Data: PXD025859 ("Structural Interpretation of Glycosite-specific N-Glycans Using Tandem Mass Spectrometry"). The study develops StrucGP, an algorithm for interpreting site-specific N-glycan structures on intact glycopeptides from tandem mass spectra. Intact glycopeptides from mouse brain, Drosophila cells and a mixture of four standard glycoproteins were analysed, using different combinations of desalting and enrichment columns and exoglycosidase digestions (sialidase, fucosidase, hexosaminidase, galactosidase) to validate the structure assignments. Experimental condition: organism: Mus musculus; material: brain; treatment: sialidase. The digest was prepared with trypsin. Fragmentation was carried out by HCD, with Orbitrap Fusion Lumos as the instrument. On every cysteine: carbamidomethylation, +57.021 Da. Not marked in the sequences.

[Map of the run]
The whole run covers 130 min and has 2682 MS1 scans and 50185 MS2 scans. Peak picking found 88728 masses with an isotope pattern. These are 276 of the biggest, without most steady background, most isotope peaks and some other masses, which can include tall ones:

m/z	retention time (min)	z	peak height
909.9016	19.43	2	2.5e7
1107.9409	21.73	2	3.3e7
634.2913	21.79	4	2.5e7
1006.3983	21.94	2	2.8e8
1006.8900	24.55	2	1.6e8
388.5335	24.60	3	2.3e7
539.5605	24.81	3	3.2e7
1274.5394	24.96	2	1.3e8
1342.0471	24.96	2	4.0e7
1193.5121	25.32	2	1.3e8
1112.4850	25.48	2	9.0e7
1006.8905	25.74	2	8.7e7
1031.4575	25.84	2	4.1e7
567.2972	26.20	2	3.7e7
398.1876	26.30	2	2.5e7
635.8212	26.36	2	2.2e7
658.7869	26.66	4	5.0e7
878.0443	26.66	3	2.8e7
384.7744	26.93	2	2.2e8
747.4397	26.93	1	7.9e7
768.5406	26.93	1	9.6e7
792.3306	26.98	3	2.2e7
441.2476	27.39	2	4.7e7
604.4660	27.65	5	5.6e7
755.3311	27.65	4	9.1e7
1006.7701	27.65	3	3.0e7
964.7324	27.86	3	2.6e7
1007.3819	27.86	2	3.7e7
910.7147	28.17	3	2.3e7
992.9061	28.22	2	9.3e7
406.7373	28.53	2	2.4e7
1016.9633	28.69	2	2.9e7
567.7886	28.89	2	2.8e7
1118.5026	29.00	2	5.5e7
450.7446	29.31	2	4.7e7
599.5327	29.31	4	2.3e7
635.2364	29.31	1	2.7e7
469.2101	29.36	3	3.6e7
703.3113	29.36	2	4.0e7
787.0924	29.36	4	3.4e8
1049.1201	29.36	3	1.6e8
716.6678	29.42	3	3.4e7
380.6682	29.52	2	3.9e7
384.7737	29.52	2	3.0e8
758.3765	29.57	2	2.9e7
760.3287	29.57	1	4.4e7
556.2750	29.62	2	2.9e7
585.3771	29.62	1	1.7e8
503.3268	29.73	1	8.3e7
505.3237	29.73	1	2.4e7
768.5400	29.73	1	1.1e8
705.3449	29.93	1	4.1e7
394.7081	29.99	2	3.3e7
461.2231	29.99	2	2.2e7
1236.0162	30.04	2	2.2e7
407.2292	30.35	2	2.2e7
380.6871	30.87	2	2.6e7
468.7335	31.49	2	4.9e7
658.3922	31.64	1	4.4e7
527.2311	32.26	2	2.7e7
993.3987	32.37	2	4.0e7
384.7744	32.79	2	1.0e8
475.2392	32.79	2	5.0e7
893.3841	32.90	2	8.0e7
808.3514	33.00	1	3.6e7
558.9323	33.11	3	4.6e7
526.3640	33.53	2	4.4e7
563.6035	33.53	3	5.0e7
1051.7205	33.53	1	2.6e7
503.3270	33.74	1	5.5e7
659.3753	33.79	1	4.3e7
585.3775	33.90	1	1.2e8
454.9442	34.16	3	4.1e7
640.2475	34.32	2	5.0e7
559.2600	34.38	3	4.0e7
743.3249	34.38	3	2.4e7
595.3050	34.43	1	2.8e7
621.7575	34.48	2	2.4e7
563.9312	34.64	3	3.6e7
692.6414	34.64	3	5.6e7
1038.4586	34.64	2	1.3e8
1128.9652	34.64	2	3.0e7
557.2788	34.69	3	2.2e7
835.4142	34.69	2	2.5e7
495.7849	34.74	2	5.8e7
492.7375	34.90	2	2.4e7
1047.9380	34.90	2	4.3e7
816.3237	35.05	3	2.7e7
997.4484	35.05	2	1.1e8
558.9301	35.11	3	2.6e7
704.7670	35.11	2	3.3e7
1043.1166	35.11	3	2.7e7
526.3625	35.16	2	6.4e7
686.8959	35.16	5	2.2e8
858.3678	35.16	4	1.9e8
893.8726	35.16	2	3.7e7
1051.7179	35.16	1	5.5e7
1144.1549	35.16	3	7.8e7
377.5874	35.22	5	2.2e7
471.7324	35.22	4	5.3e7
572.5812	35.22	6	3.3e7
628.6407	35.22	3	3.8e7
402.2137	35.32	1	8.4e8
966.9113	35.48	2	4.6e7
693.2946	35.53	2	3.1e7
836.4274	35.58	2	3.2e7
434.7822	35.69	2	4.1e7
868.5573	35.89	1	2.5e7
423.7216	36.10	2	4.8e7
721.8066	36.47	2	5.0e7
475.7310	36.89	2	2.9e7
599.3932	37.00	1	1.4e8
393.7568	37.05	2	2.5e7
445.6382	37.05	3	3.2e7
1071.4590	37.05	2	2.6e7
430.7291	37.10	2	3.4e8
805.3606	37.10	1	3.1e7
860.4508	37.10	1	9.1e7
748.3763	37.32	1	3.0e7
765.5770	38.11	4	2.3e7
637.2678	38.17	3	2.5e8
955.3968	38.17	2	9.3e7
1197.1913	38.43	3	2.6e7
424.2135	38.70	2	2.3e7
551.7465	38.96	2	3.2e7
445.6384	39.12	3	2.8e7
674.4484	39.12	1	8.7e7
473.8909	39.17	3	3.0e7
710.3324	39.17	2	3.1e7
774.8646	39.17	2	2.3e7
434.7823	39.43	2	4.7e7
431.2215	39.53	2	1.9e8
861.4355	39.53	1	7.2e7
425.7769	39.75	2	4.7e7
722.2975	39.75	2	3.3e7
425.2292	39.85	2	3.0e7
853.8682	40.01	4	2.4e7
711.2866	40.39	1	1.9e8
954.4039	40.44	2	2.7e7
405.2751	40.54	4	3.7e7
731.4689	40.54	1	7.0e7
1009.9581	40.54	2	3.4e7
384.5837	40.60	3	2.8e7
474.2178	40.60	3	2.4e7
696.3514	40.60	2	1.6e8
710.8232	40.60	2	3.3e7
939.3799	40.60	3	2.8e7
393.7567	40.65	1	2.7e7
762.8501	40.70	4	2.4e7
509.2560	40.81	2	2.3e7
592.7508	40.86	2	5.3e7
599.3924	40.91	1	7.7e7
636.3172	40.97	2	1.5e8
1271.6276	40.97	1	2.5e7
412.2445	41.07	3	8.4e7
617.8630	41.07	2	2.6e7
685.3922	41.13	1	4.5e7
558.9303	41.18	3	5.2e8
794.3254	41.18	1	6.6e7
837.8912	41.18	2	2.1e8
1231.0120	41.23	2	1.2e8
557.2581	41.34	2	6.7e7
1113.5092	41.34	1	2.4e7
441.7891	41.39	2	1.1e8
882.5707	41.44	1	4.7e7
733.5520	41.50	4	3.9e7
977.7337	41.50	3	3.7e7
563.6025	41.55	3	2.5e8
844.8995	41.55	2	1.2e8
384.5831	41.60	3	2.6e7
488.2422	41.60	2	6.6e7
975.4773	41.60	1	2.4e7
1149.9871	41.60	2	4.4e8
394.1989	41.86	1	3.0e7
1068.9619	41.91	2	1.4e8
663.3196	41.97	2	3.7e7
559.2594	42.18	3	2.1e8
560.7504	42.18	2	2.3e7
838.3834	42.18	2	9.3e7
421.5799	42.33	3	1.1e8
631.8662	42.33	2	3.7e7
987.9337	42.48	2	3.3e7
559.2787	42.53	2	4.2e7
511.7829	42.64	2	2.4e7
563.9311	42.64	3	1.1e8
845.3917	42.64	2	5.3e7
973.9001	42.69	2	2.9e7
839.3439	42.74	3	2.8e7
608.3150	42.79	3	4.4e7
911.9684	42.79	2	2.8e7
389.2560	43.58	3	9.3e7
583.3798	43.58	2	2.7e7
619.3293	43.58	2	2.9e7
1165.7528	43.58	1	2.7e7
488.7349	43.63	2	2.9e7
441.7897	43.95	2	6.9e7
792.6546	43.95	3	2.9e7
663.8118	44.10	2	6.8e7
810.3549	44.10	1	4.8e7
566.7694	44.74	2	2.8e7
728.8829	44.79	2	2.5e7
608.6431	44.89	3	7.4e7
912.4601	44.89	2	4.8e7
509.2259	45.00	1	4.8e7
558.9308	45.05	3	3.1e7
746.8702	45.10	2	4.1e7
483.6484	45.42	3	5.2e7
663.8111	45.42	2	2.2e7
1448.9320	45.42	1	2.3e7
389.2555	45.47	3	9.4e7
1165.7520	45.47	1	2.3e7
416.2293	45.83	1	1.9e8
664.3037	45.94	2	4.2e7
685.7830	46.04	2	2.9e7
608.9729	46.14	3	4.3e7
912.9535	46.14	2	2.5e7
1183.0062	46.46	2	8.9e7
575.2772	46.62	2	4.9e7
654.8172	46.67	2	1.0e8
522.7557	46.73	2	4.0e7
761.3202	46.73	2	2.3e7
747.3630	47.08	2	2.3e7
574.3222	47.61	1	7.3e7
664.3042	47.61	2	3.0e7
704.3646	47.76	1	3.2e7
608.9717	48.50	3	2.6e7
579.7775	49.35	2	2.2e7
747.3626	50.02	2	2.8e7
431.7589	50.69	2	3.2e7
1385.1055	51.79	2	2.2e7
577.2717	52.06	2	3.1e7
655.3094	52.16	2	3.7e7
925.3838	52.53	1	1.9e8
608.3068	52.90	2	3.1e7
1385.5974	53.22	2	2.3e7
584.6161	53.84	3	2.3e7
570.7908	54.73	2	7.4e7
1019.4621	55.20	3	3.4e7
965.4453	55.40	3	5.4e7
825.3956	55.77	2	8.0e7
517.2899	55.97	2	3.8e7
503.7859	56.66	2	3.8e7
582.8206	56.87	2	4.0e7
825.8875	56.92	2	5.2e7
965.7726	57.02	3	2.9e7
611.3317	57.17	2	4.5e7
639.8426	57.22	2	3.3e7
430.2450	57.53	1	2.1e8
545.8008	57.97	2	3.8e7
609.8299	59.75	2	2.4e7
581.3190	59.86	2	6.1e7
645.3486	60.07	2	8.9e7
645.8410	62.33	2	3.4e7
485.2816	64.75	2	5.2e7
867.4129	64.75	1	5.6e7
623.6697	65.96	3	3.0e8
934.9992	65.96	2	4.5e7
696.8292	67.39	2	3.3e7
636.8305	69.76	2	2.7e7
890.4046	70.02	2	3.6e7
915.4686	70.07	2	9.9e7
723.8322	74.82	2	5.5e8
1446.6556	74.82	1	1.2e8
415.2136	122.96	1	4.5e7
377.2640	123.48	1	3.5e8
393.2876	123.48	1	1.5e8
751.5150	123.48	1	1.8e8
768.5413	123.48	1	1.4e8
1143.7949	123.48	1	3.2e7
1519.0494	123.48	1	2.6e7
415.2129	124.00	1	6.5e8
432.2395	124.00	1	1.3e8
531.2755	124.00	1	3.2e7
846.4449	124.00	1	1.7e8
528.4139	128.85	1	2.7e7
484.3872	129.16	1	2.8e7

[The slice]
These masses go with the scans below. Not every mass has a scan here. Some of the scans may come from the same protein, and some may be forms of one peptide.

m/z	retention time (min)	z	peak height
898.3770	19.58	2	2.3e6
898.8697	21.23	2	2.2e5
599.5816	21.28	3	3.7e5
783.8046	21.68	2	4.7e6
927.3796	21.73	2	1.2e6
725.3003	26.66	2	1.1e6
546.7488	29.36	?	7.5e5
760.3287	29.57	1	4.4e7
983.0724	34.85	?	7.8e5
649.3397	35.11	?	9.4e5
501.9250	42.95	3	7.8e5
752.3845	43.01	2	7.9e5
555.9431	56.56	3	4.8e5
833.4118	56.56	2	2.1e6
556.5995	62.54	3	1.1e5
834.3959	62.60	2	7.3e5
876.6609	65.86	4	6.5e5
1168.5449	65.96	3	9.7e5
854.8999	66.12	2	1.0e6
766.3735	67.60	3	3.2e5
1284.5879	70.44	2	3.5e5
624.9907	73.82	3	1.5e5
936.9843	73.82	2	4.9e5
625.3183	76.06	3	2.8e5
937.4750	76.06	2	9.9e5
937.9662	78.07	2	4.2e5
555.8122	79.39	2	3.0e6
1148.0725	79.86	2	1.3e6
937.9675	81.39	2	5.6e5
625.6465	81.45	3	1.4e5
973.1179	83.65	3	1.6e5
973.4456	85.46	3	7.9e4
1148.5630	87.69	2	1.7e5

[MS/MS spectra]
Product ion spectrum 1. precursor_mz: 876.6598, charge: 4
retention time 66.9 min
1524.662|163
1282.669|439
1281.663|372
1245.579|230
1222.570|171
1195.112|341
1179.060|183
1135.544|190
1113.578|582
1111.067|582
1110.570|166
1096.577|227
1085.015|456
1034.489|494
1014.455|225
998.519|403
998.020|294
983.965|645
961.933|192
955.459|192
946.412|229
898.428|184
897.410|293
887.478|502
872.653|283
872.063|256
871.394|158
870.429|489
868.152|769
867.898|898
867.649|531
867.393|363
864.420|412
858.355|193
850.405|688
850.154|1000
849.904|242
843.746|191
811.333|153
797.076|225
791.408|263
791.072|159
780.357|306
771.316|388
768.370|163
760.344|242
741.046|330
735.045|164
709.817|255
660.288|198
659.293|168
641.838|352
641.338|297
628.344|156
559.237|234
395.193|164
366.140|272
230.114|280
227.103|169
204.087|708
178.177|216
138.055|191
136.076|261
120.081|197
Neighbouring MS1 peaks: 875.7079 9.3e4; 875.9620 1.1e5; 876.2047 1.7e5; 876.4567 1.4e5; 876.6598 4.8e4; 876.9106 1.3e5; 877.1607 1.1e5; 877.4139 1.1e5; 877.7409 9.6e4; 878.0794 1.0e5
Rank 1: HYPEAGIQ[Deamidated]YSSTTTGDGRPLDIEFSGSCSLEK
Assignment confidence: fairly high
Close rivals: none
Source protein: NADH dehydrogenase [ubiquinone] 1 alpha subcomplex subunit 10, mitochondrial (Ndufa10, Q99LC3)
Peaks accounted for: 780.357 y7, 867.393 y8, 1014.455 y9, 955.459 y17^2+, 983.965 y18^2+, 1034.489 y19^2+, 1085.015 y20^2+, 1135.544 y21^2+, 1179.060 y22^2+, 1222.570 y23^2+, 768.370 b7, 897.410 b8, 961.933 b18^2+, 1245.579 b23^2+, 659.293 b12-18^2+, 709.817 b13-18^2+, 760.344 b14-18^2+, 120.081 imm. F, 136.076 imm. Y

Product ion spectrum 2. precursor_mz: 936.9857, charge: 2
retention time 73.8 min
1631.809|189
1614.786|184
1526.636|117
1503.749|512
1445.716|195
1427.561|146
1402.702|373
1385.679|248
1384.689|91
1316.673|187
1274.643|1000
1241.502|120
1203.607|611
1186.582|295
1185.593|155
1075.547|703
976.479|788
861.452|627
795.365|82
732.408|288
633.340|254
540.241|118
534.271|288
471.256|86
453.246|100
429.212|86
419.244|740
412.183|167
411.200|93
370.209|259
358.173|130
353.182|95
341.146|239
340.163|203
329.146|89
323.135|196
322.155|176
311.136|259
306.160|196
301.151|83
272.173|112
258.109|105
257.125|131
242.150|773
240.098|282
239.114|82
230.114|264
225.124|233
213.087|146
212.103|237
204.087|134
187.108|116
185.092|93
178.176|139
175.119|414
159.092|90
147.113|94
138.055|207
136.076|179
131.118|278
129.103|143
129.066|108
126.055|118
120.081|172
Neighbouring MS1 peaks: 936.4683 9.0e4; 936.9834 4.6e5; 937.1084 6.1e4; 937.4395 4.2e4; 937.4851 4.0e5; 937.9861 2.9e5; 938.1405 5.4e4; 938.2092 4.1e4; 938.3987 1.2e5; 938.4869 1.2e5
Rank 1: LQQTQAQVDEVVDIMR
Assignment confidence: high
Close rivals: none
Source protein: Vesicle-associated membrane protein 2 (Vamp2, P63044)
Peaks accounted for: 175.119 y1, 306.160 y2, 419.244 y3, 534.271 y4, 633.340 y5, 732.408 y6, 861.452 y7, 976.479 y8, 1075.547 y9, 1203.607 y10, 1274.643 y11, 1402.702 y12, 1503.749 y13, 1631.809 y14, 242.150 b2, 370.209 b3, 471.256 b4, 1185.593 y10-18, 1186.582 y10-17, 1384.689 y12-18, 1385.679 y12-17, 1614.786 y14-17, 225.124 b2-17, 353.182 b3-17, 453.246 b4-18, 212.103 internal QT-18, 230.114 internal QT, 257.125 internal QQ, 301.151 internal TQA, 340.163 internal QQT-18, 358.173 internal QQT, 429.212 internal QTQA

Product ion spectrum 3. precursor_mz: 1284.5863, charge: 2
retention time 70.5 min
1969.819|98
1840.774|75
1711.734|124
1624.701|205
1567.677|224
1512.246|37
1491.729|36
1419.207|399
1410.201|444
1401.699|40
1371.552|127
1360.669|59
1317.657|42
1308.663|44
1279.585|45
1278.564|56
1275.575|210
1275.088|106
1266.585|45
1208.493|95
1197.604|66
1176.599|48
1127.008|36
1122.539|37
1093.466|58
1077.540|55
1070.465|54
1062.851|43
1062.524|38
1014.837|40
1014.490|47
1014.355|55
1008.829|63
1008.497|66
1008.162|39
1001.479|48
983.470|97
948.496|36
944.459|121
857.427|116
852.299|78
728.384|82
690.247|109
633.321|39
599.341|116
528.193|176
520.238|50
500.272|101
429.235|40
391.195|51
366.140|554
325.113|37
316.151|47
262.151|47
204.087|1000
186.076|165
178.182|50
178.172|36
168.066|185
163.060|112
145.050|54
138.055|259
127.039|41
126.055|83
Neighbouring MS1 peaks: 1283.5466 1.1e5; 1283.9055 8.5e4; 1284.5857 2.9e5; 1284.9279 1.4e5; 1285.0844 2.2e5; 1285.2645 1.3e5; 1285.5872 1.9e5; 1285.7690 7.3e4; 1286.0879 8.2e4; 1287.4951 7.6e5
Rank 1: SEVIAVEESGPVYDSEDELEESR
Assignment confidence: high
Close rivals: none
Source protein: Capping protein inhibiting regulator of actin like (Cracdl, E9Q3M9)
Peaks accounted for: 262.151 y2, 391.195 y3, 520.238 y4, 633.321 y5, 1093.466 y9, 1208.493 y10, 1371.552 y11, 1567.677 y13, 1624.701 y14, 1711.734 y15, 1840.774 y16, 1969.819 y17, 1070.465 y19^2+, 1127.008 y20^2+, 316.151 b3, 429.235 b4, 500.272 b5, 599.341 b6, 728.384 b7, 857.427 b8, 944.459 b9, 1001.479 b10, 1197.604 b12, 1360.669 b13, 983.470 b10-18, 1275.575 precursor-18^2+

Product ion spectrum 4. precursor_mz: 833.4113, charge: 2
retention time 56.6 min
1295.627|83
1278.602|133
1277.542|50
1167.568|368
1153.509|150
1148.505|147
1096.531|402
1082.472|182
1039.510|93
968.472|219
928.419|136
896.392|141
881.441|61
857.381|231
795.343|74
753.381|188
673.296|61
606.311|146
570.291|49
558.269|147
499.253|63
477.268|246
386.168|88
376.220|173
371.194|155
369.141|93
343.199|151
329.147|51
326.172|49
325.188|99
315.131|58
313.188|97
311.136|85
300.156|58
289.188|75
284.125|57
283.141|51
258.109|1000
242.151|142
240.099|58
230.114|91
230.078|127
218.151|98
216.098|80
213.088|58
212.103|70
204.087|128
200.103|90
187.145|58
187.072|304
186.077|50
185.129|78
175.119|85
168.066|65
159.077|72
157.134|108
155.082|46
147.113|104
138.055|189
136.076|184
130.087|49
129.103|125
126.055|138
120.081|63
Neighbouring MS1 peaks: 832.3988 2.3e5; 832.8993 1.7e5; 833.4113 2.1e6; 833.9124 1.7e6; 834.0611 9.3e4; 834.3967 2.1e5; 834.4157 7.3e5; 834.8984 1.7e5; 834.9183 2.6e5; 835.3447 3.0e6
Rank 1: ADALQAGASQFETSAAK
Assignment confidence: high
Close rivals: none
Source protein: Vesicle-associated membrane protein 2 (Vamp2, P63044) (or a close relative)
Peaks accounted for: 147.113 y1, 218.151 y2, 289.188 y3, 376.220 y4, 477.268 y5, 606.311 y6, 753.381 y7, 881.441 y8, 968.472 y9, 1039.510 y10, 1096.531 y11, 1167.568 y12, 1295.627 y13, 187.072 b2, 258.109 b3, 371.194 b4, 499.253 b5, 570.291 b6, 129.103 y1-18, 130.087 y1-17, 1278.602 y13-17, 240.099 b3-18, 159.077 a2, 230.114 a3, 343.199 a4, 157.134 internal AL-28, 185.129 internal AL, 200.103 internal QA, 216.098 internal SQ, 242.151 internal LQ, 300.156 internal DAL, 313.188 internal ALQ, 120.081 imm. F

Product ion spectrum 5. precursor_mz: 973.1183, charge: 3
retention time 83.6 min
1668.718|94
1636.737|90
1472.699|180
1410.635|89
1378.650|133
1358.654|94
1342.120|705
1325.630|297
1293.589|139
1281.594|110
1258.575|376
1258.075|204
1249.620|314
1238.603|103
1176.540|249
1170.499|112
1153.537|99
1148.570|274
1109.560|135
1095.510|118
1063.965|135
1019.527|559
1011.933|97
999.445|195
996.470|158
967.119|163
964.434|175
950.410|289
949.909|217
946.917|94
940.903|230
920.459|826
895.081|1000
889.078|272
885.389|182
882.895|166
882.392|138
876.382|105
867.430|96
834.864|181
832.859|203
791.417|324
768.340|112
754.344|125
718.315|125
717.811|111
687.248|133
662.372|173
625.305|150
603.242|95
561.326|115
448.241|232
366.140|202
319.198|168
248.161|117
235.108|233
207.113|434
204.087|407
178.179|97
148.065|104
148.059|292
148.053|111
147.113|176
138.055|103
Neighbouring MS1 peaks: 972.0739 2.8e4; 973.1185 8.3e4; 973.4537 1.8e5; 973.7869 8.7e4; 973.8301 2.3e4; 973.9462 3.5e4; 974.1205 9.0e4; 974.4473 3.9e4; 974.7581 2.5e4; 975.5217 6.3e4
Rank 1: SFPAYYTSHVQEEQ[Deamidated]TEVEETIEATK
Assignment confidence: high
Close rivals: none
Source protein: Neurofilament light polypeptide (Nefl, P08551)
Peaks accounted for: 147.113 y1, 248.161 y2, 319.198 y3, 448.241 y4, 561.326 y5, 662.372 y6, 791.417 y7, 920.459 y8, 1019.527 y9, 1148.570 y10, 1249.620 y11, 1378.650 y12, 1636.737 y14, 1176.540 y20^2+, 1258.075 y21^2+, 1293.589 y22^2+, 1342.120 y23^2+, 895.081 y23^3+, 235.108 b2, 1153.537 b10, 1281.594 b11, 1410.635 b12, 1668.718 b14, 834.864 b14^2+, 885.389 b15^2+, 949.909 b16^2+, 999.445 b17^2+, 1063.965 b18^2+, 876.382 b15-18^2+, 940.903 b16-18^2+, 1170.499 b20-17^2+, 207.113 a2, 967.119 precursor-18^3+, 950.410 b16^2+ isotope, 1258.575 y21^2+ isotope

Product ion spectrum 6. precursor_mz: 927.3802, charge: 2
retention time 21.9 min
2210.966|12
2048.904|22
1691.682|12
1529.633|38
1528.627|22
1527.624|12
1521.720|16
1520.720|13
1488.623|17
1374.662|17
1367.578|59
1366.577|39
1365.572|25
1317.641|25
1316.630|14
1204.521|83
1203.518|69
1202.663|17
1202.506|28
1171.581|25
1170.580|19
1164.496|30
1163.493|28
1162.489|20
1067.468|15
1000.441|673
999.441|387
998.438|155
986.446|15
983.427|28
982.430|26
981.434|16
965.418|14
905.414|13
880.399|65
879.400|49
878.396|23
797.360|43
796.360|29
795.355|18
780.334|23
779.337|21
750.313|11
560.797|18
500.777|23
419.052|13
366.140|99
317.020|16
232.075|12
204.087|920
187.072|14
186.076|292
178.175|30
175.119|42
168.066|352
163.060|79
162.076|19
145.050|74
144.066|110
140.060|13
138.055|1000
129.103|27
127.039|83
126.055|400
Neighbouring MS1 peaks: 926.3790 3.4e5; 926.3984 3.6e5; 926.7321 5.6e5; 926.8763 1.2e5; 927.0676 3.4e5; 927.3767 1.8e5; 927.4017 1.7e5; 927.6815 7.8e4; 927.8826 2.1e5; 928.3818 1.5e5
Rank 1: GEGEEEDTKESEEEEK
Assignment confidence: low
Close rivals: none
Source protein: Neurofilament light polypeptide (Nefl, P08551), if the peptide is right
Peaks accounted for: 750.313 y6, 187.072 b2, 129.103 y1-18

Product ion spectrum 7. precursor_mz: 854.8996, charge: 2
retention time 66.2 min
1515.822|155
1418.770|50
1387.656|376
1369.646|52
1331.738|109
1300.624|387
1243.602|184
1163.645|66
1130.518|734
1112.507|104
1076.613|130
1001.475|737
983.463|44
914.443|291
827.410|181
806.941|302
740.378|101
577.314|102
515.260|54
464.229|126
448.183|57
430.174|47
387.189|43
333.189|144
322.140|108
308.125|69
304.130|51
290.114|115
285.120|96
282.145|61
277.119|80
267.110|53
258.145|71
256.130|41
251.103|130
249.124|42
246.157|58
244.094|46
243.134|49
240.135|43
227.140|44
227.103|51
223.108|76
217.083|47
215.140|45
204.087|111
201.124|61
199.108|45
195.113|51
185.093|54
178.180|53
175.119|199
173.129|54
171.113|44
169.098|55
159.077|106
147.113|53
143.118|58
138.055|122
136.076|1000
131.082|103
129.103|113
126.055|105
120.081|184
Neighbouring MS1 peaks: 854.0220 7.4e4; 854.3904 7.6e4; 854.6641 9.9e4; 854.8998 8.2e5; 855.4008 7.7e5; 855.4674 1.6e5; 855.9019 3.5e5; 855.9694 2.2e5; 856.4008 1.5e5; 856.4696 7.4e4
Rank 1: SAYSGLQ[Deamidated]SSSYLMSAR
Assignment confidence: high
Close rivals: none
Source protein: Neurofilament light polypeptide (Nefl, P08551)
Peaks accounted for: 175.119 y1, 246.157 y2, 333.189 y3, 464.229 y4, 577.314 y5, 740.378 y6, 827.410 y7, 914.443 y8, 1001.475 y9, 1130.518 y10, 1243.602 y11, 1300.624 y12, 1387.656 y13, 159.077 b2, 322.140 b3, 983.463 y9-18, 1112.507 y10-18, 1369.646 y13-18, 304.130 b3-18, 448.183 b5-18, 131.082 a2, 143.118 internal GL-28, 171.113 internal GL, 215.140 internal LQ[Deamidated]-28, 217.083 internal Q[Deamidated]S, 223.108 internal YS-28, 240.135 internal SGL-18, 243.134 internal LQ[Deamidated], 251.103 internal YS, 258.145 internal SGL, 290.114 internal YSG-18, 308.125 internal YSG, 387.189 internal SGLQ[Deamidated], 136.076 imm. Y

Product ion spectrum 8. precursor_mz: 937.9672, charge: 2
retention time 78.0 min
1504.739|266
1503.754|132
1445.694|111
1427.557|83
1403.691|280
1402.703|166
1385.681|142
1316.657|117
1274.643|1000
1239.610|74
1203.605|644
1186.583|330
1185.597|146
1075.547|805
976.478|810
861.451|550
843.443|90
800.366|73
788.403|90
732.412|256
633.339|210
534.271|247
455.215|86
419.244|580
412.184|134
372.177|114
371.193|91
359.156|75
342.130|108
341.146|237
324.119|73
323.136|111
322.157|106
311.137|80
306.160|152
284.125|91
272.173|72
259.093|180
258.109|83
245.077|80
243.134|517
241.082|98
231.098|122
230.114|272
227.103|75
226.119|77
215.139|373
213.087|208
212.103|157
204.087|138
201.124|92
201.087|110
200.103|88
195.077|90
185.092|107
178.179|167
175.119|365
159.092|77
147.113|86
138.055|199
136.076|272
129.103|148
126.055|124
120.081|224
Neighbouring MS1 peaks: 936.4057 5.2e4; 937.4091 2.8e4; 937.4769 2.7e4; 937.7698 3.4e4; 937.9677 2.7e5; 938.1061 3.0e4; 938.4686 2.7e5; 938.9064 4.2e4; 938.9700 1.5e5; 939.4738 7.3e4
Relative to scan 2, the neutral mass is about 1.96 Da heavier. Shared peaks include that scan's y6, y7, y8, y9, y10, y11, y12 and y13. Shifted by that mass: scan 2's b3 to 372.177.
Rank 1: LQ[Deamidated]Q[Deamidated]TQAQVDEVVDIMR
Assignment confidence: fairly high
Close rivals: LQ[Deamidated]QTQ[Deamidated]AQVDEVVDIMR (very low)
The doubt is over which residue is modified.
Source protein: Vesicle-associated membrane protein 2 (Vamp2, P63044)
Peaks accounted for (best match): 175.119 y1, 306.160 y2, 419.244 y3, 534.271 y4, 633.339 y5, 732.412 y6, 861.451 y7, 976.478 y8, 1075.547 y9, 1203.605 y10, 1274.643 y11, 1402.703 y12, 1503.754 y13, 243.134 b2, 372.177 b3, 843.443 y7-18, 1185.597 y10-18, 1186.583 y10-17, 1385.681 y12-17, 455.215 b4-18, 215.139 a2, 200.103 internal QA, 212.103 internal TQ-18, 213.087 internal Q[Deamidated]T-18, 230.114 internal TQ, 231.098 internal Q[Deamidated]T, 245.077 internal DE, 259.093 internal Q[Deamidated]Q[Deamidated], 341.146 internal Q[Deamidated]TQ-18, 359.156 internal Q[Deamidated]TQ

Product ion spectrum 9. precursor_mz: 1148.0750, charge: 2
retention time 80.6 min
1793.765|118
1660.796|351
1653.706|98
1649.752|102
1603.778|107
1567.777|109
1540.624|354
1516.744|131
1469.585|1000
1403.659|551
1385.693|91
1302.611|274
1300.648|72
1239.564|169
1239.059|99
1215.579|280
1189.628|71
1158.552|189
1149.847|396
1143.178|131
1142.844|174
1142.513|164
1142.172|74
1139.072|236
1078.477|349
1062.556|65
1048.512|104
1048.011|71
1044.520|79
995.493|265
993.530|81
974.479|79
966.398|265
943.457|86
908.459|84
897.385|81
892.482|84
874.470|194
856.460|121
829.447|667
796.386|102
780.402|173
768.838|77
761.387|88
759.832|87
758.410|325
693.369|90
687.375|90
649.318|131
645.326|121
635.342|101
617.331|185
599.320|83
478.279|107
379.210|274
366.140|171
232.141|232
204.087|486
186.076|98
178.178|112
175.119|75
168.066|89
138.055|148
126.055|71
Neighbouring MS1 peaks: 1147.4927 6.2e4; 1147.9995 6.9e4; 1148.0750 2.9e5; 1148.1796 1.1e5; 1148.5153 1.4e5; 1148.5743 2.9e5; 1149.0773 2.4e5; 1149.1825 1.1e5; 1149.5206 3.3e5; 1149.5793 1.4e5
Rank 1: LSFTSVGSITSGYSQSSQVFGR
Assignment confidence: high
Close rivals: none
Source protein: Neurofilament light polypeptide (Nefl, P08551)
Peaks accounted for: 175.119 y1, 232.141 y2, 379.210 y3, 478.279 y4, 693.369 y6, 780.402 y7, 908.459 y8, 995.493 y9, 1158.552 y10, 1215.579 y11, 1302.611 y12, 1403.659 y13, 1516.744 y14, 1603.778 y15, 1660.796 y16, 974.479 y19^2+, 1048.011 y20^2+, 635.342 b6, 892.482 b9, 993.530 b10, 1300.648 b13, 617.331 b6-18, 761.387 b8-18, 874.470 b9-18, 1062.556 b11-18, 1139.072 precursor-18^2+, 1048.512 y20^2+ isotope

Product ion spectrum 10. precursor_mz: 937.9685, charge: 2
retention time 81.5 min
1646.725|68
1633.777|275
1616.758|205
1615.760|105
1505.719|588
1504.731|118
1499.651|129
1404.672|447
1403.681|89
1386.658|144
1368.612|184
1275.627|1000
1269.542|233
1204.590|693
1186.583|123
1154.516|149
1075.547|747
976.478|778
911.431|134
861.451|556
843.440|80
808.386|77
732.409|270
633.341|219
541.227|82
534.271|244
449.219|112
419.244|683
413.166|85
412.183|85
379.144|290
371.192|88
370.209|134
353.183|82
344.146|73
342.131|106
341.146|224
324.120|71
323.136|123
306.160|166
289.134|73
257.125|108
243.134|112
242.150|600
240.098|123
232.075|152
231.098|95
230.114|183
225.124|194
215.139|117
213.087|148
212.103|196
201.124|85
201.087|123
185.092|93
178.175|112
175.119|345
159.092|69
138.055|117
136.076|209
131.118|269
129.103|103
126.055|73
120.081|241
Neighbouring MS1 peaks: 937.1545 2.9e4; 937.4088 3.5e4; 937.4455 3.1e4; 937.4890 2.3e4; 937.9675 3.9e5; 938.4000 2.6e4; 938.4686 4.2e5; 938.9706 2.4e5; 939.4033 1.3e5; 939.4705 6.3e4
Same precursor as scan 8, but 4 min later. A modification may sit on another residue here, which would move the fragments between the two sites. Recurring here: scan 8's y2, y3, y4, y5, y6, y7, y8 and y9.
Rank 1: LQQTQ[Deamidated]AQ[Deamidated]VDEVVDIMR
Assignment confidence: fairly high
Close rivals: LQQ[Deamidated]TQAQ[Deamidated]VDEVVDIMR (very low)
The doubt is over which residue is modified.
Source protein: Vesicle-associated membrane protein 2 (Vamp2, P63044)
Peaks accounted for (best match): 175.119 y1, 306.160 y2, 419.244 y3, 534.271 y4, 633.341 y5, 732.409 y6, 861.451 y7, 976.478 y8, 1075.547 y9, 1204.590 y10, 1275.627 y11, 1404.672 y12, 1505.719 y13, 1633.777 y14, 242.150 b2, 370.209 b3, 289.134 y2-17, 843.440 y7-18, 1186.583 y10-18, 1386.658 y12-18, 1615.760 y14-18, 1616.758 y14-17, 808.386 y14-18^2+, 225.124 b2-17, 353.183 b3-17, 201.087 internal Q[Deamidated]A, 212.103 internal QT-18, 213.087 internal TQ[Deamidated]-18, 230.114 internal QT, 231.098 internal TQ[Deamidated], 257.125 internal QQ, 344.146 internal Q[Deamidated]VD

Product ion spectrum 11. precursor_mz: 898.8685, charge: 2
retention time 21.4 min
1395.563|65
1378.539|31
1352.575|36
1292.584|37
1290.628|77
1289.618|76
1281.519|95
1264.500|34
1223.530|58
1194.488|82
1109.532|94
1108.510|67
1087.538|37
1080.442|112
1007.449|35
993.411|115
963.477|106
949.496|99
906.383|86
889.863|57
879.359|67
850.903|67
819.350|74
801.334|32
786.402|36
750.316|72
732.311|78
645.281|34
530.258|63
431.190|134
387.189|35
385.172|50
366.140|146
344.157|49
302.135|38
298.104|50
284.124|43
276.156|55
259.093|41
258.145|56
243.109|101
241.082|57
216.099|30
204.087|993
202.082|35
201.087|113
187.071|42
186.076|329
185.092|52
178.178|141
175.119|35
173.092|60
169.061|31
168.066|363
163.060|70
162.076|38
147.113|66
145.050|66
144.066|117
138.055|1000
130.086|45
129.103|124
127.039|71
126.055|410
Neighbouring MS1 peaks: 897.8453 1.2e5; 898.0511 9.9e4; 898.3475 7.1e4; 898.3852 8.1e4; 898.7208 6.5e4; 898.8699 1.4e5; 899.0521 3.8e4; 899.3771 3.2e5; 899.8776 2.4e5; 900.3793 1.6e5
Rank 1: EGEEEDTKESEEEEK
Assignment confidence: fairly high
Close rivals: none
Source protein: Neurofilament light polypeptide (Nefl, P08551)
Peaks accounted for: 147.113 y1, 276.156 y2, 750.316 y6, 879.359 y7, 1007.449 y8, 1108.510 y9, 1223.530 y10, 1352.575 y11, 187.071 b2, 129.103 y1-18, 130.086 y1-17, 258.145 y2-18, 387.189 y3-18, 732.311 y6-18, 169.061 b2-18, 298.104 b3-18, 889.863 precursor-18^2+

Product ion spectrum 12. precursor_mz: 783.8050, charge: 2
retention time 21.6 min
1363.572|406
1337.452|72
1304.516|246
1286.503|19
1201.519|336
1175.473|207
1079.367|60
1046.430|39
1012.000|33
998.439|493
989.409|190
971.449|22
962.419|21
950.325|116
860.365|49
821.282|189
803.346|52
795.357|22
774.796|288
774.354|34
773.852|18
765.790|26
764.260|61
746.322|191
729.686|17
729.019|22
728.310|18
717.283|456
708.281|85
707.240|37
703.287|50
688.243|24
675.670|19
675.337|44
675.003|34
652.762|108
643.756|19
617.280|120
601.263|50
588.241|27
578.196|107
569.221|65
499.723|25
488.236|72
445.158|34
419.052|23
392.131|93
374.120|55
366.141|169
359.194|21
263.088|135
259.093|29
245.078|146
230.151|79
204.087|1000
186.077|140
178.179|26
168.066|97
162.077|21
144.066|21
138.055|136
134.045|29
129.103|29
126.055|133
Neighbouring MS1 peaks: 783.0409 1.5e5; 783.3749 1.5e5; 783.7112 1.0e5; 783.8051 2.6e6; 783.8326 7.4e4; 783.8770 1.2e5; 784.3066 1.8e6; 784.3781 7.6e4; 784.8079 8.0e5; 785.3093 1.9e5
Rank 1: EEEEGGEGEEEDTK
Assignment confidence: low
Close rivals: none
Source protein: Neurofilament light polypeptide (Nefl, P08551), if the peptide is right
Peaks accounted for: 259.093 b2, 129.103 y1-18, 230.151 y2-18, 774.796 precursor-18^2+

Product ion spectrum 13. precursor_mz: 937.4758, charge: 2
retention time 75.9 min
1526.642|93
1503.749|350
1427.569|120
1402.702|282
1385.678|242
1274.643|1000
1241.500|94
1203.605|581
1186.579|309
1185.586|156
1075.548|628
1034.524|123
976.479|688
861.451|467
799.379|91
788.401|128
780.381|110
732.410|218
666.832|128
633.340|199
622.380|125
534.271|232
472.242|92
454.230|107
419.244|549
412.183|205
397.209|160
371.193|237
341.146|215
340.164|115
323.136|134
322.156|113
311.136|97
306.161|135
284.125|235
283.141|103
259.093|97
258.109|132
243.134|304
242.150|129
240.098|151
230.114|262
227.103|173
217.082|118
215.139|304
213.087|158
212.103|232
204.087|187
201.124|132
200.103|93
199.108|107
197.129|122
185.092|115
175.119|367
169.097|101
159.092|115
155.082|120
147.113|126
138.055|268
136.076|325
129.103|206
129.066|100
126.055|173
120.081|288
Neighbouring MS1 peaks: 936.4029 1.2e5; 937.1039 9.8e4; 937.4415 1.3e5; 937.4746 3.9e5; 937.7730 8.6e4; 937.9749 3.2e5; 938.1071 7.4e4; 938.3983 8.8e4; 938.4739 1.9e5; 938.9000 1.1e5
Against scan 8, this peptide measures about 0.98 Da lighter. The peaks in common include that scan's y6, y7, y8, y9, y10, y11, y12 and y13. Shifted by that mass: that scan's b3 to 371.193.
Rank 1: LQ[Deamidated]QTQAQVDEVVDIMR
Assignment confidence: fairly high
Close rivals: LQQ[Deamidated]TQAQVDEVVDIMR (very low)
The doubt is over which residue is modified.
Source protein: Vesicle-associated membrane protein 2 (Vamp2, P63044)
Peaks accounted for (best match): 175.119 y1, 306.161 y2, 419.244 y3, 534.271 y4, 633.340 y5, 732.410 y6, 861.451 y7, 976.479 y8, 1075.548 y9, 1203.605 y10, 1274.643 y11, 1402.702 y12, 1503.749 y13, 243.134 b2, 371.193 b3, 472.242 b4, 1185.586 y10-18, 1186.579 y10-17, 1385.678 y12-17, 454.230 b4-18, 215.139 a2, 200.103 internal QA, 212.103 internal QT-18, 230.114 internal QT, 258.109 internal Q[Deamidated]Q

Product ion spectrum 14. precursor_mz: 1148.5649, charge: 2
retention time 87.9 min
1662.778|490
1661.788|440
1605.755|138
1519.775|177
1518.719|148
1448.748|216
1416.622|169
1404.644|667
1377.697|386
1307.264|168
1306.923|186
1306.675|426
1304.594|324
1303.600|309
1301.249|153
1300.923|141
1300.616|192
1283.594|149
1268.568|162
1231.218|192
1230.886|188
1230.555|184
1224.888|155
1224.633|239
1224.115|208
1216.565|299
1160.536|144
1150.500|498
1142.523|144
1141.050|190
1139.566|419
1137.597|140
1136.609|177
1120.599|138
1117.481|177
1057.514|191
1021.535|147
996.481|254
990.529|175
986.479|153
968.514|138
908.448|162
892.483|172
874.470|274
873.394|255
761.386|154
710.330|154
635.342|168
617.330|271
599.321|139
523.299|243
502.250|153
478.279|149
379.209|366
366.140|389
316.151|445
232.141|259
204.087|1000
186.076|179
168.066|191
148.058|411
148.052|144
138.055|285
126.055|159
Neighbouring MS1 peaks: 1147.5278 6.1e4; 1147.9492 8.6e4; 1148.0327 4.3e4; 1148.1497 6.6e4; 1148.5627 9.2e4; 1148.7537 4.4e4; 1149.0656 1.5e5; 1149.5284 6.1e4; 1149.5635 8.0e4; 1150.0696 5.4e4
Rank 1: LSFTSVGSITSGYSQSSQ[Deamidated]VFGR
Assignment confidence: low
Close rivals: LSFTSVGSITSGYSQ[Deamidated]SSQVFGR (low)
The doubt is over which residue is modified.
Source protein: Neurofilament light polypeptide (Nefl, P08551)
Peaks accounted for (best match): 232.141 y2, 379.209 y3, 478.279 y4, 996.481 y9, 1216.565 y11, 1303.600 y12, 1404.644 y13, 1661.788 y16, 635.342 b6, 892.483 b9, 1142.523 y10-17, 617.330 b6-18, 761.386 b8-18, 874.470 b9-18, 1139.566 precursor-18^2+, 316.151 internal SQ[Deamidated]V, 1304.594 y12 isotope, 1662.778 y16 isotope

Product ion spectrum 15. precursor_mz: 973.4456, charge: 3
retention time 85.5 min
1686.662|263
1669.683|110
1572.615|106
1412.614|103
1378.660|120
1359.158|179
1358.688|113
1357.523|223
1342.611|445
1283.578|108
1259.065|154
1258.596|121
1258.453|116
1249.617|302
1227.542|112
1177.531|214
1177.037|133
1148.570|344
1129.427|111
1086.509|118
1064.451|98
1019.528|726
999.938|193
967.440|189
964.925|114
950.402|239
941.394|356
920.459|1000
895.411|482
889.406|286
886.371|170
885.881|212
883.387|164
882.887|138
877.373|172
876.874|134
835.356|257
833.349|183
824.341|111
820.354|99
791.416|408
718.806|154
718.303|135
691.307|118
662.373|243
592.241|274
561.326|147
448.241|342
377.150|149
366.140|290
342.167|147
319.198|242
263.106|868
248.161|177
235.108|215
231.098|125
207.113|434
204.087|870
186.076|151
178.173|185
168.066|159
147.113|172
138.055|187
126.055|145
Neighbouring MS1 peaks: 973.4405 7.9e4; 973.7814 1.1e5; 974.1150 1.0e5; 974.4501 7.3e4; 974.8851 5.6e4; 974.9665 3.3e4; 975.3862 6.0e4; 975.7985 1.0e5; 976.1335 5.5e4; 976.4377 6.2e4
Relative to scan 5, this peptide measures about 0.98 Da heavier. Shared peaks include scan 5's y5, y6, y7, y8, y9, y10, y11 and y12. Shifted by that mass, divided by the ion's charge: scan 5's b14^2+ to 835.356, b15^2+ to 885.881, b16^2+ to 950.402, b17^2+ to 999.938, b18^2+ to 1064.451.
Rank 1: SFPAYYTSHVQ[Deamidated]EEQ[Deamidated]TEVEETIEATK
Assignment confidence: fairly high
Close rivals: none
Source protein: Neurofilament light polypeptide (Nefl, P08551)
Peaks accounted for: 147.113 y1, 248.161 y2, 319.198 y3, 448.241 y4, 561.326 y5, 662.373 y6, 791.416 y7, 920.459 y8, 1019.528 y9, 1148.570 y10, 1249.617 y11, 1378.660 y12, 1177.037 y20^2+, 1342.611 y23^2+, 895.411 y23^3+, 235.108 b2, 835.356 b14^2+, 885.881 b15^2+, 950.402 b16^2+, 999.938 b17^2+, 1064.451 b18^2+, 876.874 b15-18^2+, 877.373 b15-17^2+, 941.394 b16-18^2+, 1227.542 b21-17^2+, 207.113 a2, 967.440 precursor-18^3+, 231.098 internal Q[Deamidated]T, 1177.531 y20^2+ isotope

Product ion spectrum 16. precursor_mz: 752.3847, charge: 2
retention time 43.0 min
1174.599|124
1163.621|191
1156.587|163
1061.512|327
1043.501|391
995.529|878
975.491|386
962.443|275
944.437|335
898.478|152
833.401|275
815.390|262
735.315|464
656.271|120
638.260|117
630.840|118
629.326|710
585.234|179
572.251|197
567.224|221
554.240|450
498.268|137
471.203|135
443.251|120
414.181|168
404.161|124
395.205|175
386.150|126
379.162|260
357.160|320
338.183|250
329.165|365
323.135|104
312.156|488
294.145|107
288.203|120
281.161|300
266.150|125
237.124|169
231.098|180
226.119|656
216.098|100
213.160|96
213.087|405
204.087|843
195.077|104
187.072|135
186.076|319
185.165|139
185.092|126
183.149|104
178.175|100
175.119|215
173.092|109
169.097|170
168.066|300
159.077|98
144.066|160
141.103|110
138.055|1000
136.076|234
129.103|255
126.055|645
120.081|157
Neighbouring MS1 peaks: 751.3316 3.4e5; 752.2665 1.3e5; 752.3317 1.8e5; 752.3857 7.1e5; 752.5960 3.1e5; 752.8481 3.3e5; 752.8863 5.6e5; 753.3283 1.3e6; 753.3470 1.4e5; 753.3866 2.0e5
Rank 1: EGGPPAPPPNLTSNR
Assignment confidence: fairly high
Close rivals: none
Source protein: Vesicle-associated membrane protein 2 (Vamp2, P63044)
Peaks accounted for: 175.119 y1, 898.478 y8, 995.529 y9, 498.268 y9^2+, 1163.621 y11, 630.840 y12^2+, 187.072 b2, 323.135 b4-18, 159.077 a2, 216.098 a3

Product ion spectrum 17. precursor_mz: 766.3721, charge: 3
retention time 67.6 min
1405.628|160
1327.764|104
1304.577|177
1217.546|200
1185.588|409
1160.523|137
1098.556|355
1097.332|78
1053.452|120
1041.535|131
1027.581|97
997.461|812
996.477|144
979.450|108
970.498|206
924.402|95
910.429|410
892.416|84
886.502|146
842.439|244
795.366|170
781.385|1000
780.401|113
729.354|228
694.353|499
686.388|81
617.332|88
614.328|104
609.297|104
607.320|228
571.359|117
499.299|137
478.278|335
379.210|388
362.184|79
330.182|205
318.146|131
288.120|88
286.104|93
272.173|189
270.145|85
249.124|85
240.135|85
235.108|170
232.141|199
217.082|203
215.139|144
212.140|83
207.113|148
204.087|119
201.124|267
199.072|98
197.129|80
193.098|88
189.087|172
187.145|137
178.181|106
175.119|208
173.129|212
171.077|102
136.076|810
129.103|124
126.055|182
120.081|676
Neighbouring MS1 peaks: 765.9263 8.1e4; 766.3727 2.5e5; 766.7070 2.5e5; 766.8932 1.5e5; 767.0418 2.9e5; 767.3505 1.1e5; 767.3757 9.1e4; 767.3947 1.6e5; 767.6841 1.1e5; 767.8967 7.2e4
Relative to scan 9, the neutral mass is about 1.96 Da heavier. Shared peaks include scan 9's y1, y2, y3 and y4. Moved by the same mass: scan 9's y8 to 910.429, y9 to 997.461, y10 to 1160.523, y11 to 1217.546, y12 to 1304.577.
Rank 1: LSFTSVGSITSGYSQ[Deamidated]SSQ[Deamidated]VFGR
Assignment confidence: high
Close rivals: none
Source protein: Neurofilament light polypeptide (Nefl, P08551)
Peaks accounted for: 175.119 y1, 232.141 y2, 379.210 y3, 478.278 y4, 607.320 y5, 694.353 y6, 781.385 y7, 910.429 y8, 997.461 y9, 1160.523 y10, 1217.546 y11, 1304.577 y12, 1405.628 y13, 201.124 b2, 362.184 y3-17, 892.416 y8-18, 979.450 y9-18, 330.182 b3-18, 617.332 b6-18, 173.129 a2, 171.077 internal TS-18, 187.145 internal IT-28, 189.087 internal TS, 197.129 internal IT-18, 199.072 internal SQ[Deamidated]-18, 207.113 internal SF-28, 215.139 internal IT, 217.082 internal SQ[Deamidated], 235.108 internal SF, 249.124 internal FT, 120.081 imm. F, 136.076 imm. Y

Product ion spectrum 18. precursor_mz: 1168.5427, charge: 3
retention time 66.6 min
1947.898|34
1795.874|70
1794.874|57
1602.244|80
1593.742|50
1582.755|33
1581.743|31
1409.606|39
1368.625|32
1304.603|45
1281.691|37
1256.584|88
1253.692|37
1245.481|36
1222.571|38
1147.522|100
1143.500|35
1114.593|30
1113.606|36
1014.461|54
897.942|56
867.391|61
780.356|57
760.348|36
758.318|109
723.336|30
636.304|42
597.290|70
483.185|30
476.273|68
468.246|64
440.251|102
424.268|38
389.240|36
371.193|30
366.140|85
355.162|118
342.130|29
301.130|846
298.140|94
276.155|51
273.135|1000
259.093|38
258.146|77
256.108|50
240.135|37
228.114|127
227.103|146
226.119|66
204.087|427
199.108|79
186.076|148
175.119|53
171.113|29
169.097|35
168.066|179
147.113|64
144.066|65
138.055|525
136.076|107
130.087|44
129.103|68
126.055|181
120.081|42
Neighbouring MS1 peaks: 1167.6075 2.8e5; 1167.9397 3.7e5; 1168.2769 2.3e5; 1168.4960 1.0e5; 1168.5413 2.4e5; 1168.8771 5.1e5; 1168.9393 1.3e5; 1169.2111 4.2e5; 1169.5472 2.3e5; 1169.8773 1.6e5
Same neutral mass as scan 1, in a different charge state and at about the same time. Shared peaks include scan 1's y7, y8, y9 and y23^2+.
Rank 1: HYPEAGIQ[Deamidated]YSSTTTGDGRPLDIEFSGSCSLEK
Assignment confidence: fairly high
Close rivals: none
Source protein: NADH dehydrogenase [ubiquinone] 1 alpha subcomplex subunit 10, mitochondrial (Ndufa10, Q99LC3)
Peaks accounted for: 147.113 y1, 276.155 y2, 389.240 y3, 476.273 y4, 636.304 y5, 723.336 y6, 780.356 y7, 867.391 y8, 1014.461 y9, 1143.500 y10, 1256.584 y11, 1581.743 y14, 1794.874 y16, 897.942 y16^2+, 1222.571 y23^2+, 1368.625 y25^2+, 1602.244 y30^2+, 301.130 b2, 129.103 y1-18, 130.087 y1-17, 258.146 y2-18, 1593.742 y30-17^2+, 760.348 b14-18^2+, 273.135 a2, 171.113 internal GI, 199.108 internal PE-28, 227.103 internal PE, 298.140 internal PEA, 355.162 internal PEAG, 371.193 internal EAGI, 424.268 internal GRPL, 468.246 internal PEAGI, 597.290 internal PEAGIQ[Deamidated], 120.081 imm. F, 136.076 imm. Y, 1582.755 y14 isotope, 1795.874 y16 isotope

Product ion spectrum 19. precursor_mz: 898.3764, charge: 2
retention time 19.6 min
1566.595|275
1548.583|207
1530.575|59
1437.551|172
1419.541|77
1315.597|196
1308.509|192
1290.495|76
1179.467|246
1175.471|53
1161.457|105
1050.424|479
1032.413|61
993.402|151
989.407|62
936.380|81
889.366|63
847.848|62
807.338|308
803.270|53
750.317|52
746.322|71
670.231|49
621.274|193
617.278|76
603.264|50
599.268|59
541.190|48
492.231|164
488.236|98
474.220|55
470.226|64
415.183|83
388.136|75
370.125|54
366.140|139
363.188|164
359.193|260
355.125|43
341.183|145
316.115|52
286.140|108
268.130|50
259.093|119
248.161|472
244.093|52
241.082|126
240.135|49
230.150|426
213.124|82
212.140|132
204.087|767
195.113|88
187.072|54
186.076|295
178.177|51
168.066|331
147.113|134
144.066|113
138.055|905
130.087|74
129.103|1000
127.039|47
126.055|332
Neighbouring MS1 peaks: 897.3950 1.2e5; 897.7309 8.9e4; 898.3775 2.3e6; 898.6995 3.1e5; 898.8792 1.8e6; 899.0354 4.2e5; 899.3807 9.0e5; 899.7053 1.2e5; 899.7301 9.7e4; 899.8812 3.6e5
Rank 1: TKEEEEGGEGEEEDTK
Assignment confidence: high
Close rivals: none
Source protein: Neurofilament light polypeptide (Nefl, P08551)
Peaks accounted for: 147.113 y1, 248.161 y2, 363.188 y3, 492.231 y4, 621.274 y5, 750.317 y6, 807.338 y7, 936.380 y8, 993.402 y9, 1050.424 y10, 1179.467 y11, 1308.509 y12, 1437.551 y13, 1566.595 y14, 847.848 y15^2+, 230.150 b2, 359.193 b3, 488.236 b4, 617.278 b5, 746.322 b6, 989.407 b9, 1175.471 b11, 1548.583 b14, 129.103 y1-18, 130.087 y1-17, 474.220 y4-18, 603.264 y5-18, 1032.413 y10-18, 1161.457 y11-18, 1290.495 y12-18, 1419.541 y13-18, 212.140 b2-18, 213.124 b2-17, 341.183 b3-18, 470.226 b4-18, 599.268 b5-18, 1530.575 b14-18, 889.366 precursor-18^2+, 187.072 internal EG, 241.082 internal EE-18, 244.093 internal EGG, 259.093 internal EE, 316.115 internal EEG, 370.125 internal EEE-18, 388.136 internal EEE

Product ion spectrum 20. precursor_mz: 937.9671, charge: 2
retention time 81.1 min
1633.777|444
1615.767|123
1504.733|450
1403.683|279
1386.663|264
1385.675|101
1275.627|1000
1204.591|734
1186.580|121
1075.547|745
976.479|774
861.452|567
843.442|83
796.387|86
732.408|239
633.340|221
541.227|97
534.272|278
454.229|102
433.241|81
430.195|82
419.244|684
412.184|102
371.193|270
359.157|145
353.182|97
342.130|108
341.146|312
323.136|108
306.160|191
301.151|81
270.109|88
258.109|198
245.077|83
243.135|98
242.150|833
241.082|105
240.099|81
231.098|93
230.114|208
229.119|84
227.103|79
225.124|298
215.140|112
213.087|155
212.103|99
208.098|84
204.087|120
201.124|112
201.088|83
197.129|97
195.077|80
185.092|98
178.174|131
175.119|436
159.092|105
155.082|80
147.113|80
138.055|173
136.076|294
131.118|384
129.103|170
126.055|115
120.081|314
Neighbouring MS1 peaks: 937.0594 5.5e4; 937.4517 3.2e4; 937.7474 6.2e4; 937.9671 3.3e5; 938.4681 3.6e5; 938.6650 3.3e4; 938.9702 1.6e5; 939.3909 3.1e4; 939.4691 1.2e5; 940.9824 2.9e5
Same precursor as scan 8, but 3 min later. A modification may sit on another residue here, which would move the fragments between the two sites. Recurring here: scan 8's y2, y3, y4, y5, y6, y7, y8 and y9.
Rank 1: LQQ[Deamidated]TQAQ[Deamidated]VDEVVDIMR
Assignment confidence: high
Close rivals: none
Source protein: Vesicle-associated membrane protein 2 (Vamp2, P63044)
Peaks accounted for: 175.119 y1, 306.160 y2, 419.244 y3, 534.272 y4, 633.340 y5, 732.408 y6, 861.452 y7, 976.479 y8, 1075.547 y9, 1204.591 y10, 1275.627 y11, 1403.683 y12, 1504.733 y13, 1633.777 y14, 242.150 b2, 371.193 b3, 843.442 y7-18, 1186.580 y10-18, 1385.675 y12-18, 1386.663 y12-17, 1615.767 y14-18, 225.124 b2-17, 353.182 b3-18, 454.229 b4-18, 201.088 internal AQ[Deamidated], 201.124 internal Q[Deamidated]V-28, 212.103 internal TQ-18, 213.087 internal Q[Deamidated]T-18, 229.119 internal Q[Deamidated]V, 230.114 internal TQ, 231.098 internal Q[Deamidated]T, 245.077 internal DE, 258.109 internal QQ[Deamidated], 301.151 internal TQA, 341.146 internal QQ[Deamidated]T-18, 359.157 internal QQ[Deamidated]T, 430.195 internal Q[Deamidated]TQA

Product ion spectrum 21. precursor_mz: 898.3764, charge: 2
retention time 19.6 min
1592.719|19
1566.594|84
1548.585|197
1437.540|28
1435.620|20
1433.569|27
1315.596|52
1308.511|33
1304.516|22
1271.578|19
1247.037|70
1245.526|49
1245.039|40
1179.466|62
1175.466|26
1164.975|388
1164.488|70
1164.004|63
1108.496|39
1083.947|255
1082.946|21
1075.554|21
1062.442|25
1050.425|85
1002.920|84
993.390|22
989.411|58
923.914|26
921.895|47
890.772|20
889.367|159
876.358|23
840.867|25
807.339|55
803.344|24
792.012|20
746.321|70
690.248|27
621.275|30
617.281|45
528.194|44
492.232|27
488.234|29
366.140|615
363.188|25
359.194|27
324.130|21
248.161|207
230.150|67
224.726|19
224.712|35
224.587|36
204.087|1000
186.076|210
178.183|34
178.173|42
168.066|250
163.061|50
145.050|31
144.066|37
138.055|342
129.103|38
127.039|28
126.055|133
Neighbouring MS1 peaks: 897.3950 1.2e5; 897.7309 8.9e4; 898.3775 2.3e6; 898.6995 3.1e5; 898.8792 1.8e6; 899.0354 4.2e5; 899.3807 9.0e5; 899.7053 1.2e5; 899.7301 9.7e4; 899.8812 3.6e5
Same precursor as scan 19 and at about the same time. The peaks in common include that scan's y3, y4, y5, y7, y10, y11, y12 and y14.
Rank 1: TKEEEEGGEGEEEDTK
Assignment confidence: high
Close rivals: none
Source protein: Neurofilament light polypeptide (Nefl, P08551)
Peaks accounted for: 248.161 y2, 363.188 y3, 492.232 y4, 621.275 y5, 807.339 y7, 1050.425 y10, 1179.466 y11, 1308.511 y12, 1566.594 y14, 230.150 b2, 359.194 b3, 488.234 b4, 617.281 b5, 746.321 b6, 803.344 b7, 989.411 b9, 1175.466 b11, 1304.516 b12, 1433.569 b13, 1548.585 b14, 129.103 y1-18, 889.367 precursor-18^2+

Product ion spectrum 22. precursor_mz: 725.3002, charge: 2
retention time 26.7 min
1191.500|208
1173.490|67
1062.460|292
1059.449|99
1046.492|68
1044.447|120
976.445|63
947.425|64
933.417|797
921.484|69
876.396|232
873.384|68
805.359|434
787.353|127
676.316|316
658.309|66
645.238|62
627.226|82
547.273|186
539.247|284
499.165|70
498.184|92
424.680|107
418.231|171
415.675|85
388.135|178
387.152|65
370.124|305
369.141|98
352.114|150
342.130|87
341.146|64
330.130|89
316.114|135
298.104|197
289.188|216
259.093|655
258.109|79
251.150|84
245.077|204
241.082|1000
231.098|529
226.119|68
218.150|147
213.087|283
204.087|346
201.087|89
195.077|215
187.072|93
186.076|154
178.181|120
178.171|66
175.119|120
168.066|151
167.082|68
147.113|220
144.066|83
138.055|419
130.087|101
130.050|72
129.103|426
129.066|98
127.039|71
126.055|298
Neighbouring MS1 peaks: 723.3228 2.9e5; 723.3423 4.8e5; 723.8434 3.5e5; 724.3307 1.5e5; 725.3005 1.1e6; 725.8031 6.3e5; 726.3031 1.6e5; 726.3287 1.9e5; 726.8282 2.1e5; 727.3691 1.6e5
Rank 1: EEEEGAEEEEAAK
Assignment confidence: high
Close rivals: none
Source protein: Neurofilament light polypeptide (Nefl, P08551)
Peaks accounted for: 147.113 y1, 218.150 y2, 289.188 y3, 418.231 y4, 547.273 y5, 676.316 y6, 805.359 y7, 876.396 y8, 933.417 y9, 1062.460 y10, 1191.500 y11, 259.093 b2, 388.135 b3, 645.238 b6, 129.103 y1-18, 130.087 y1-17, 658.309 y6-18, 787.353 y7-18, 1044.447 y10-18, 1173.490 y11-18, 241.082 b2-18, 370.124 b3-18, 499.165 b4-18, 627.226 b6-18, 231.098 a2, 129.066 internal GA, 187.072 internal EG, 201.087 internal AE, 258.109 internal EGA, 298.104 internal EEG-18, 316.114 internal EEG, 330.130 internal AEE, 387.152 internal EEGA

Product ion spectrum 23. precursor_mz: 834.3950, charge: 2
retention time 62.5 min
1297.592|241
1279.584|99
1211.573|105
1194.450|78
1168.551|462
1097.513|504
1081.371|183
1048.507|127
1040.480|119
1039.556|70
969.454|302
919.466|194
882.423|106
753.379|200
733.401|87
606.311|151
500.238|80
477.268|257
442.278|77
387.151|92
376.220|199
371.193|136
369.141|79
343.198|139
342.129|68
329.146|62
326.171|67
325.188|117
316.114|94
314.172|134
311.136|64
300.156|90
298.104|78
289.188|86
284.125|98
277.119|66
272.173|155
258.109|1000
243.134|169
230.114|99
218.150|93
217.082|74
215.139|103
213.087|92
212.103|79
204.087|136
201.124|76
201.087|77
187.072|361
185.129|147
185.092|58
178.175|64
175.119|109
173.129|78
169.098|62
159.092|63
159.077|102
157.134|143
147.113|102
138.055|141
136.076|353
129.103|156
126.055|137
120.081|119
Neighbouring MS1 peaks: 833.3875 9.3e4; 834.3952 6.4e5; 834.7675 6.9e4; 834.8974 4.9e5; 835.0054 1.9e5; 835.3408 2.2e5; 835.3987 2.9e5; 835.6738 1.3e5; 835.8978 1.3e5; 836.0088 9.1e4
Compared with scan 4, the neutral mass is about 1.97 Da heavier. Recurring here: scan 4's b4, y1, y2, y3, y4, y5, y6 and y7. Moved by the same mass: that scan's y13 to 1297.592.
Rank 1: ADALQ[Deamidated]AGASQ[Deamidated]FETSAAK
Assignment confidence: high
Close rivals: none
Source protein: Vesicle-associated membrane protein 2 (Vamp2, P63044) (or a close relative)
Peaks accounted for: 147.113 y1, 218.150 y2, 289.188 y3, 376.220 y4, 477.268 y5, 606.311 y6, 753.379 y7, 882.423 y8, 969.454 y9, 1097.513 y11, 1168.551 y12, 1297.592 y13, 187.072 b2, 258.109 b3, 371.193 b4, 500.238 b5, 129.103 y1-18, 201.124 y2-17, 1279.584 y13-18, 159.077 a2, 230.114 a3, 343.198 a4, 157.134 internal AL-28, 185.129 internal AL, 201.087 internal Q[Deamidated]A, 215.139 internal LQ[Deamidated]-28, 217.082 internal SQ[Deamidated], 243.134 internal LQ[Deamidated], 277.119 internal Q[Deamidated]F, 300.156 internal DAL, 314.172 internal ALQ[Deamidated], 329.146 internal Q[Deamidated]AGA, 120.081 imm. F

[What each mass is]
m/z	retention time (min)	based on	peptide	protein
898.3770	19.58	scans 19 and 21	TKEEEEGGEGEEEDTK	Nefl
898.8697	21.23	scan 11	EGEEEDTKESEEEEK	Nefl
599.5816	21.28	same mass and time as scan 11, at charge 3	EGEEEDTKESEEEEK	Nefl
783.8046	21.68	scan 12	EEEEGGEGEEEDTK (uncertain)	Nefl, if the peptide is right
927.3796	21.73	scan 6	GEGEEEDTKESEEEEK (only a guess)	Nefl, if the peptide is right
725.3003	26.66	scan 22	EEEEGAEEEEAAK	Nefl
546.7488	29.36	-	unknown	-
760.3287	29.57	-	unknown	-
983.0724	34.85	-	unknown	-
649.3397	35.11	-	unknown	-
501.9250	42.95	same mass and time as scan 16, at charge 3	EGGPPAPPPNLTSNR	Vamp2
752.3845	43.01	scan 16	EGGPPAPPPNLTSNR	Vamp2
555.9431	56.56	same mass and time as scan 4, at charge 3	ADALQAGASQFETSAAK	Vamp2 (or a close relative)
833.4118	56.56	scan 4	ADALQAGASQFETSAAK	Vamp2 (or a close relative)
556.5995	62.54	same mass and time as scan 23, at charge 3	ADALQ[Deamidated]AGASQ[Deamidated]FETSAAK	Vamp2 (or a close relative)
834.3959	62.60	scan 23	ADALQ[Deamidated]AGASQ[Deamidated]FETSAAK	Vamp2 (or a close relative)
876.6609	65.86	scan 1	HYPEAGIQ[Deamidated]YSSTTTGDGRPLDIEFSGSCSLEK	Ndufa10
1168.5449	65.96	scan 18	HYPEAGIQ[Deamidated]YSSTTTGDGRPLDIEFSGSCSLEK	Ndufa10
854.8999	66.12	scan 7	SAYSGLQ[Deamidated]SSSYLMSAR	Nefl
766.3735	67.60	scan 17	LSFTSVGSITSGYSQ[Deamidated]SSQ[Deamidated]VFGR	Nefl
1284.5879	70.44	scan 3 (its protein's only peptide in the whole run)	SEVIAVEESGPVYDSEDELEESR	Cracdl (rests on one peptide)
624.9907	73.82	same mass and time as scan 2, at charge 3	LQQTQAQVDEVVDIMR	Vamp2
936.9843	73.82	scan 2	LQQTQAQVDEVVDIMR	Vamp2
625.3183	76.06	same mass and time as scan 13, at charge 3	LQ[Deamidated]QTQAQVDEVVDIMR (site uncertain)	Vamp2
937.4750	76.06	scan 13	LQ[Deamidated]QTQAQVDEVVDIMR (site uncertain)	Vamp2
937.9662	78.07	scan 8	LQ[Deamidated]Q[Deamidated]TQAQVDEVVDIMR (site uncertain)	Vamp2
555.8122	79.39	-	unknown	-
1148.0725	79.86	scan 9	LSFTSVGSITSGYSQSSQVFGR	Nefl
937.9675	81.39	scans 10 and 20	LQQ[Deamidated]TQAQ[Deamidated]VDEVVDIMR	Vamp2
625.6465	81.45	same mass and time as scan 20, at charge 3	LQQ[Deamidated]TQAQ[Deamidated]VDEVVDIMR	Vamp2
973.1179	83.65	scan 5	SFPAYYTSHVQEEQ[Deamidated]TEVEETIEATK	Nefl
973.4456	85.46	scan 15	SFPAYYTSHVQ[Deamidated]EEQ[Deamidated]TEVEETIEATK	Nefl
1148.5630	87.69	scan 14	LSFTSVGSITSGYSQSSQ[Deamidated]VFGR (site uncertain)	Nefl

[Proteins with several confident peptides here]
- Scans 2, 4, 8, 10, 13, 16, 20 and 23: 3 peptides of Vesicle-associated membrane protein 2 (Vamp2, P63044). These scans cover residues 16-30, 32-47 and 67-83 of its 116 residues. 1 of the peptides could also come from a close relative.
- Scans 5, 7, 9, 11, 14, 15, 17, 19, 21 and 22: 6 peptides of Neurofilament light polypeptide (Nefl, P08551). These scans cover residues 401-463, 488-500 and 506-528 of its 543 residues. Scans 6 and 12 may belong here too.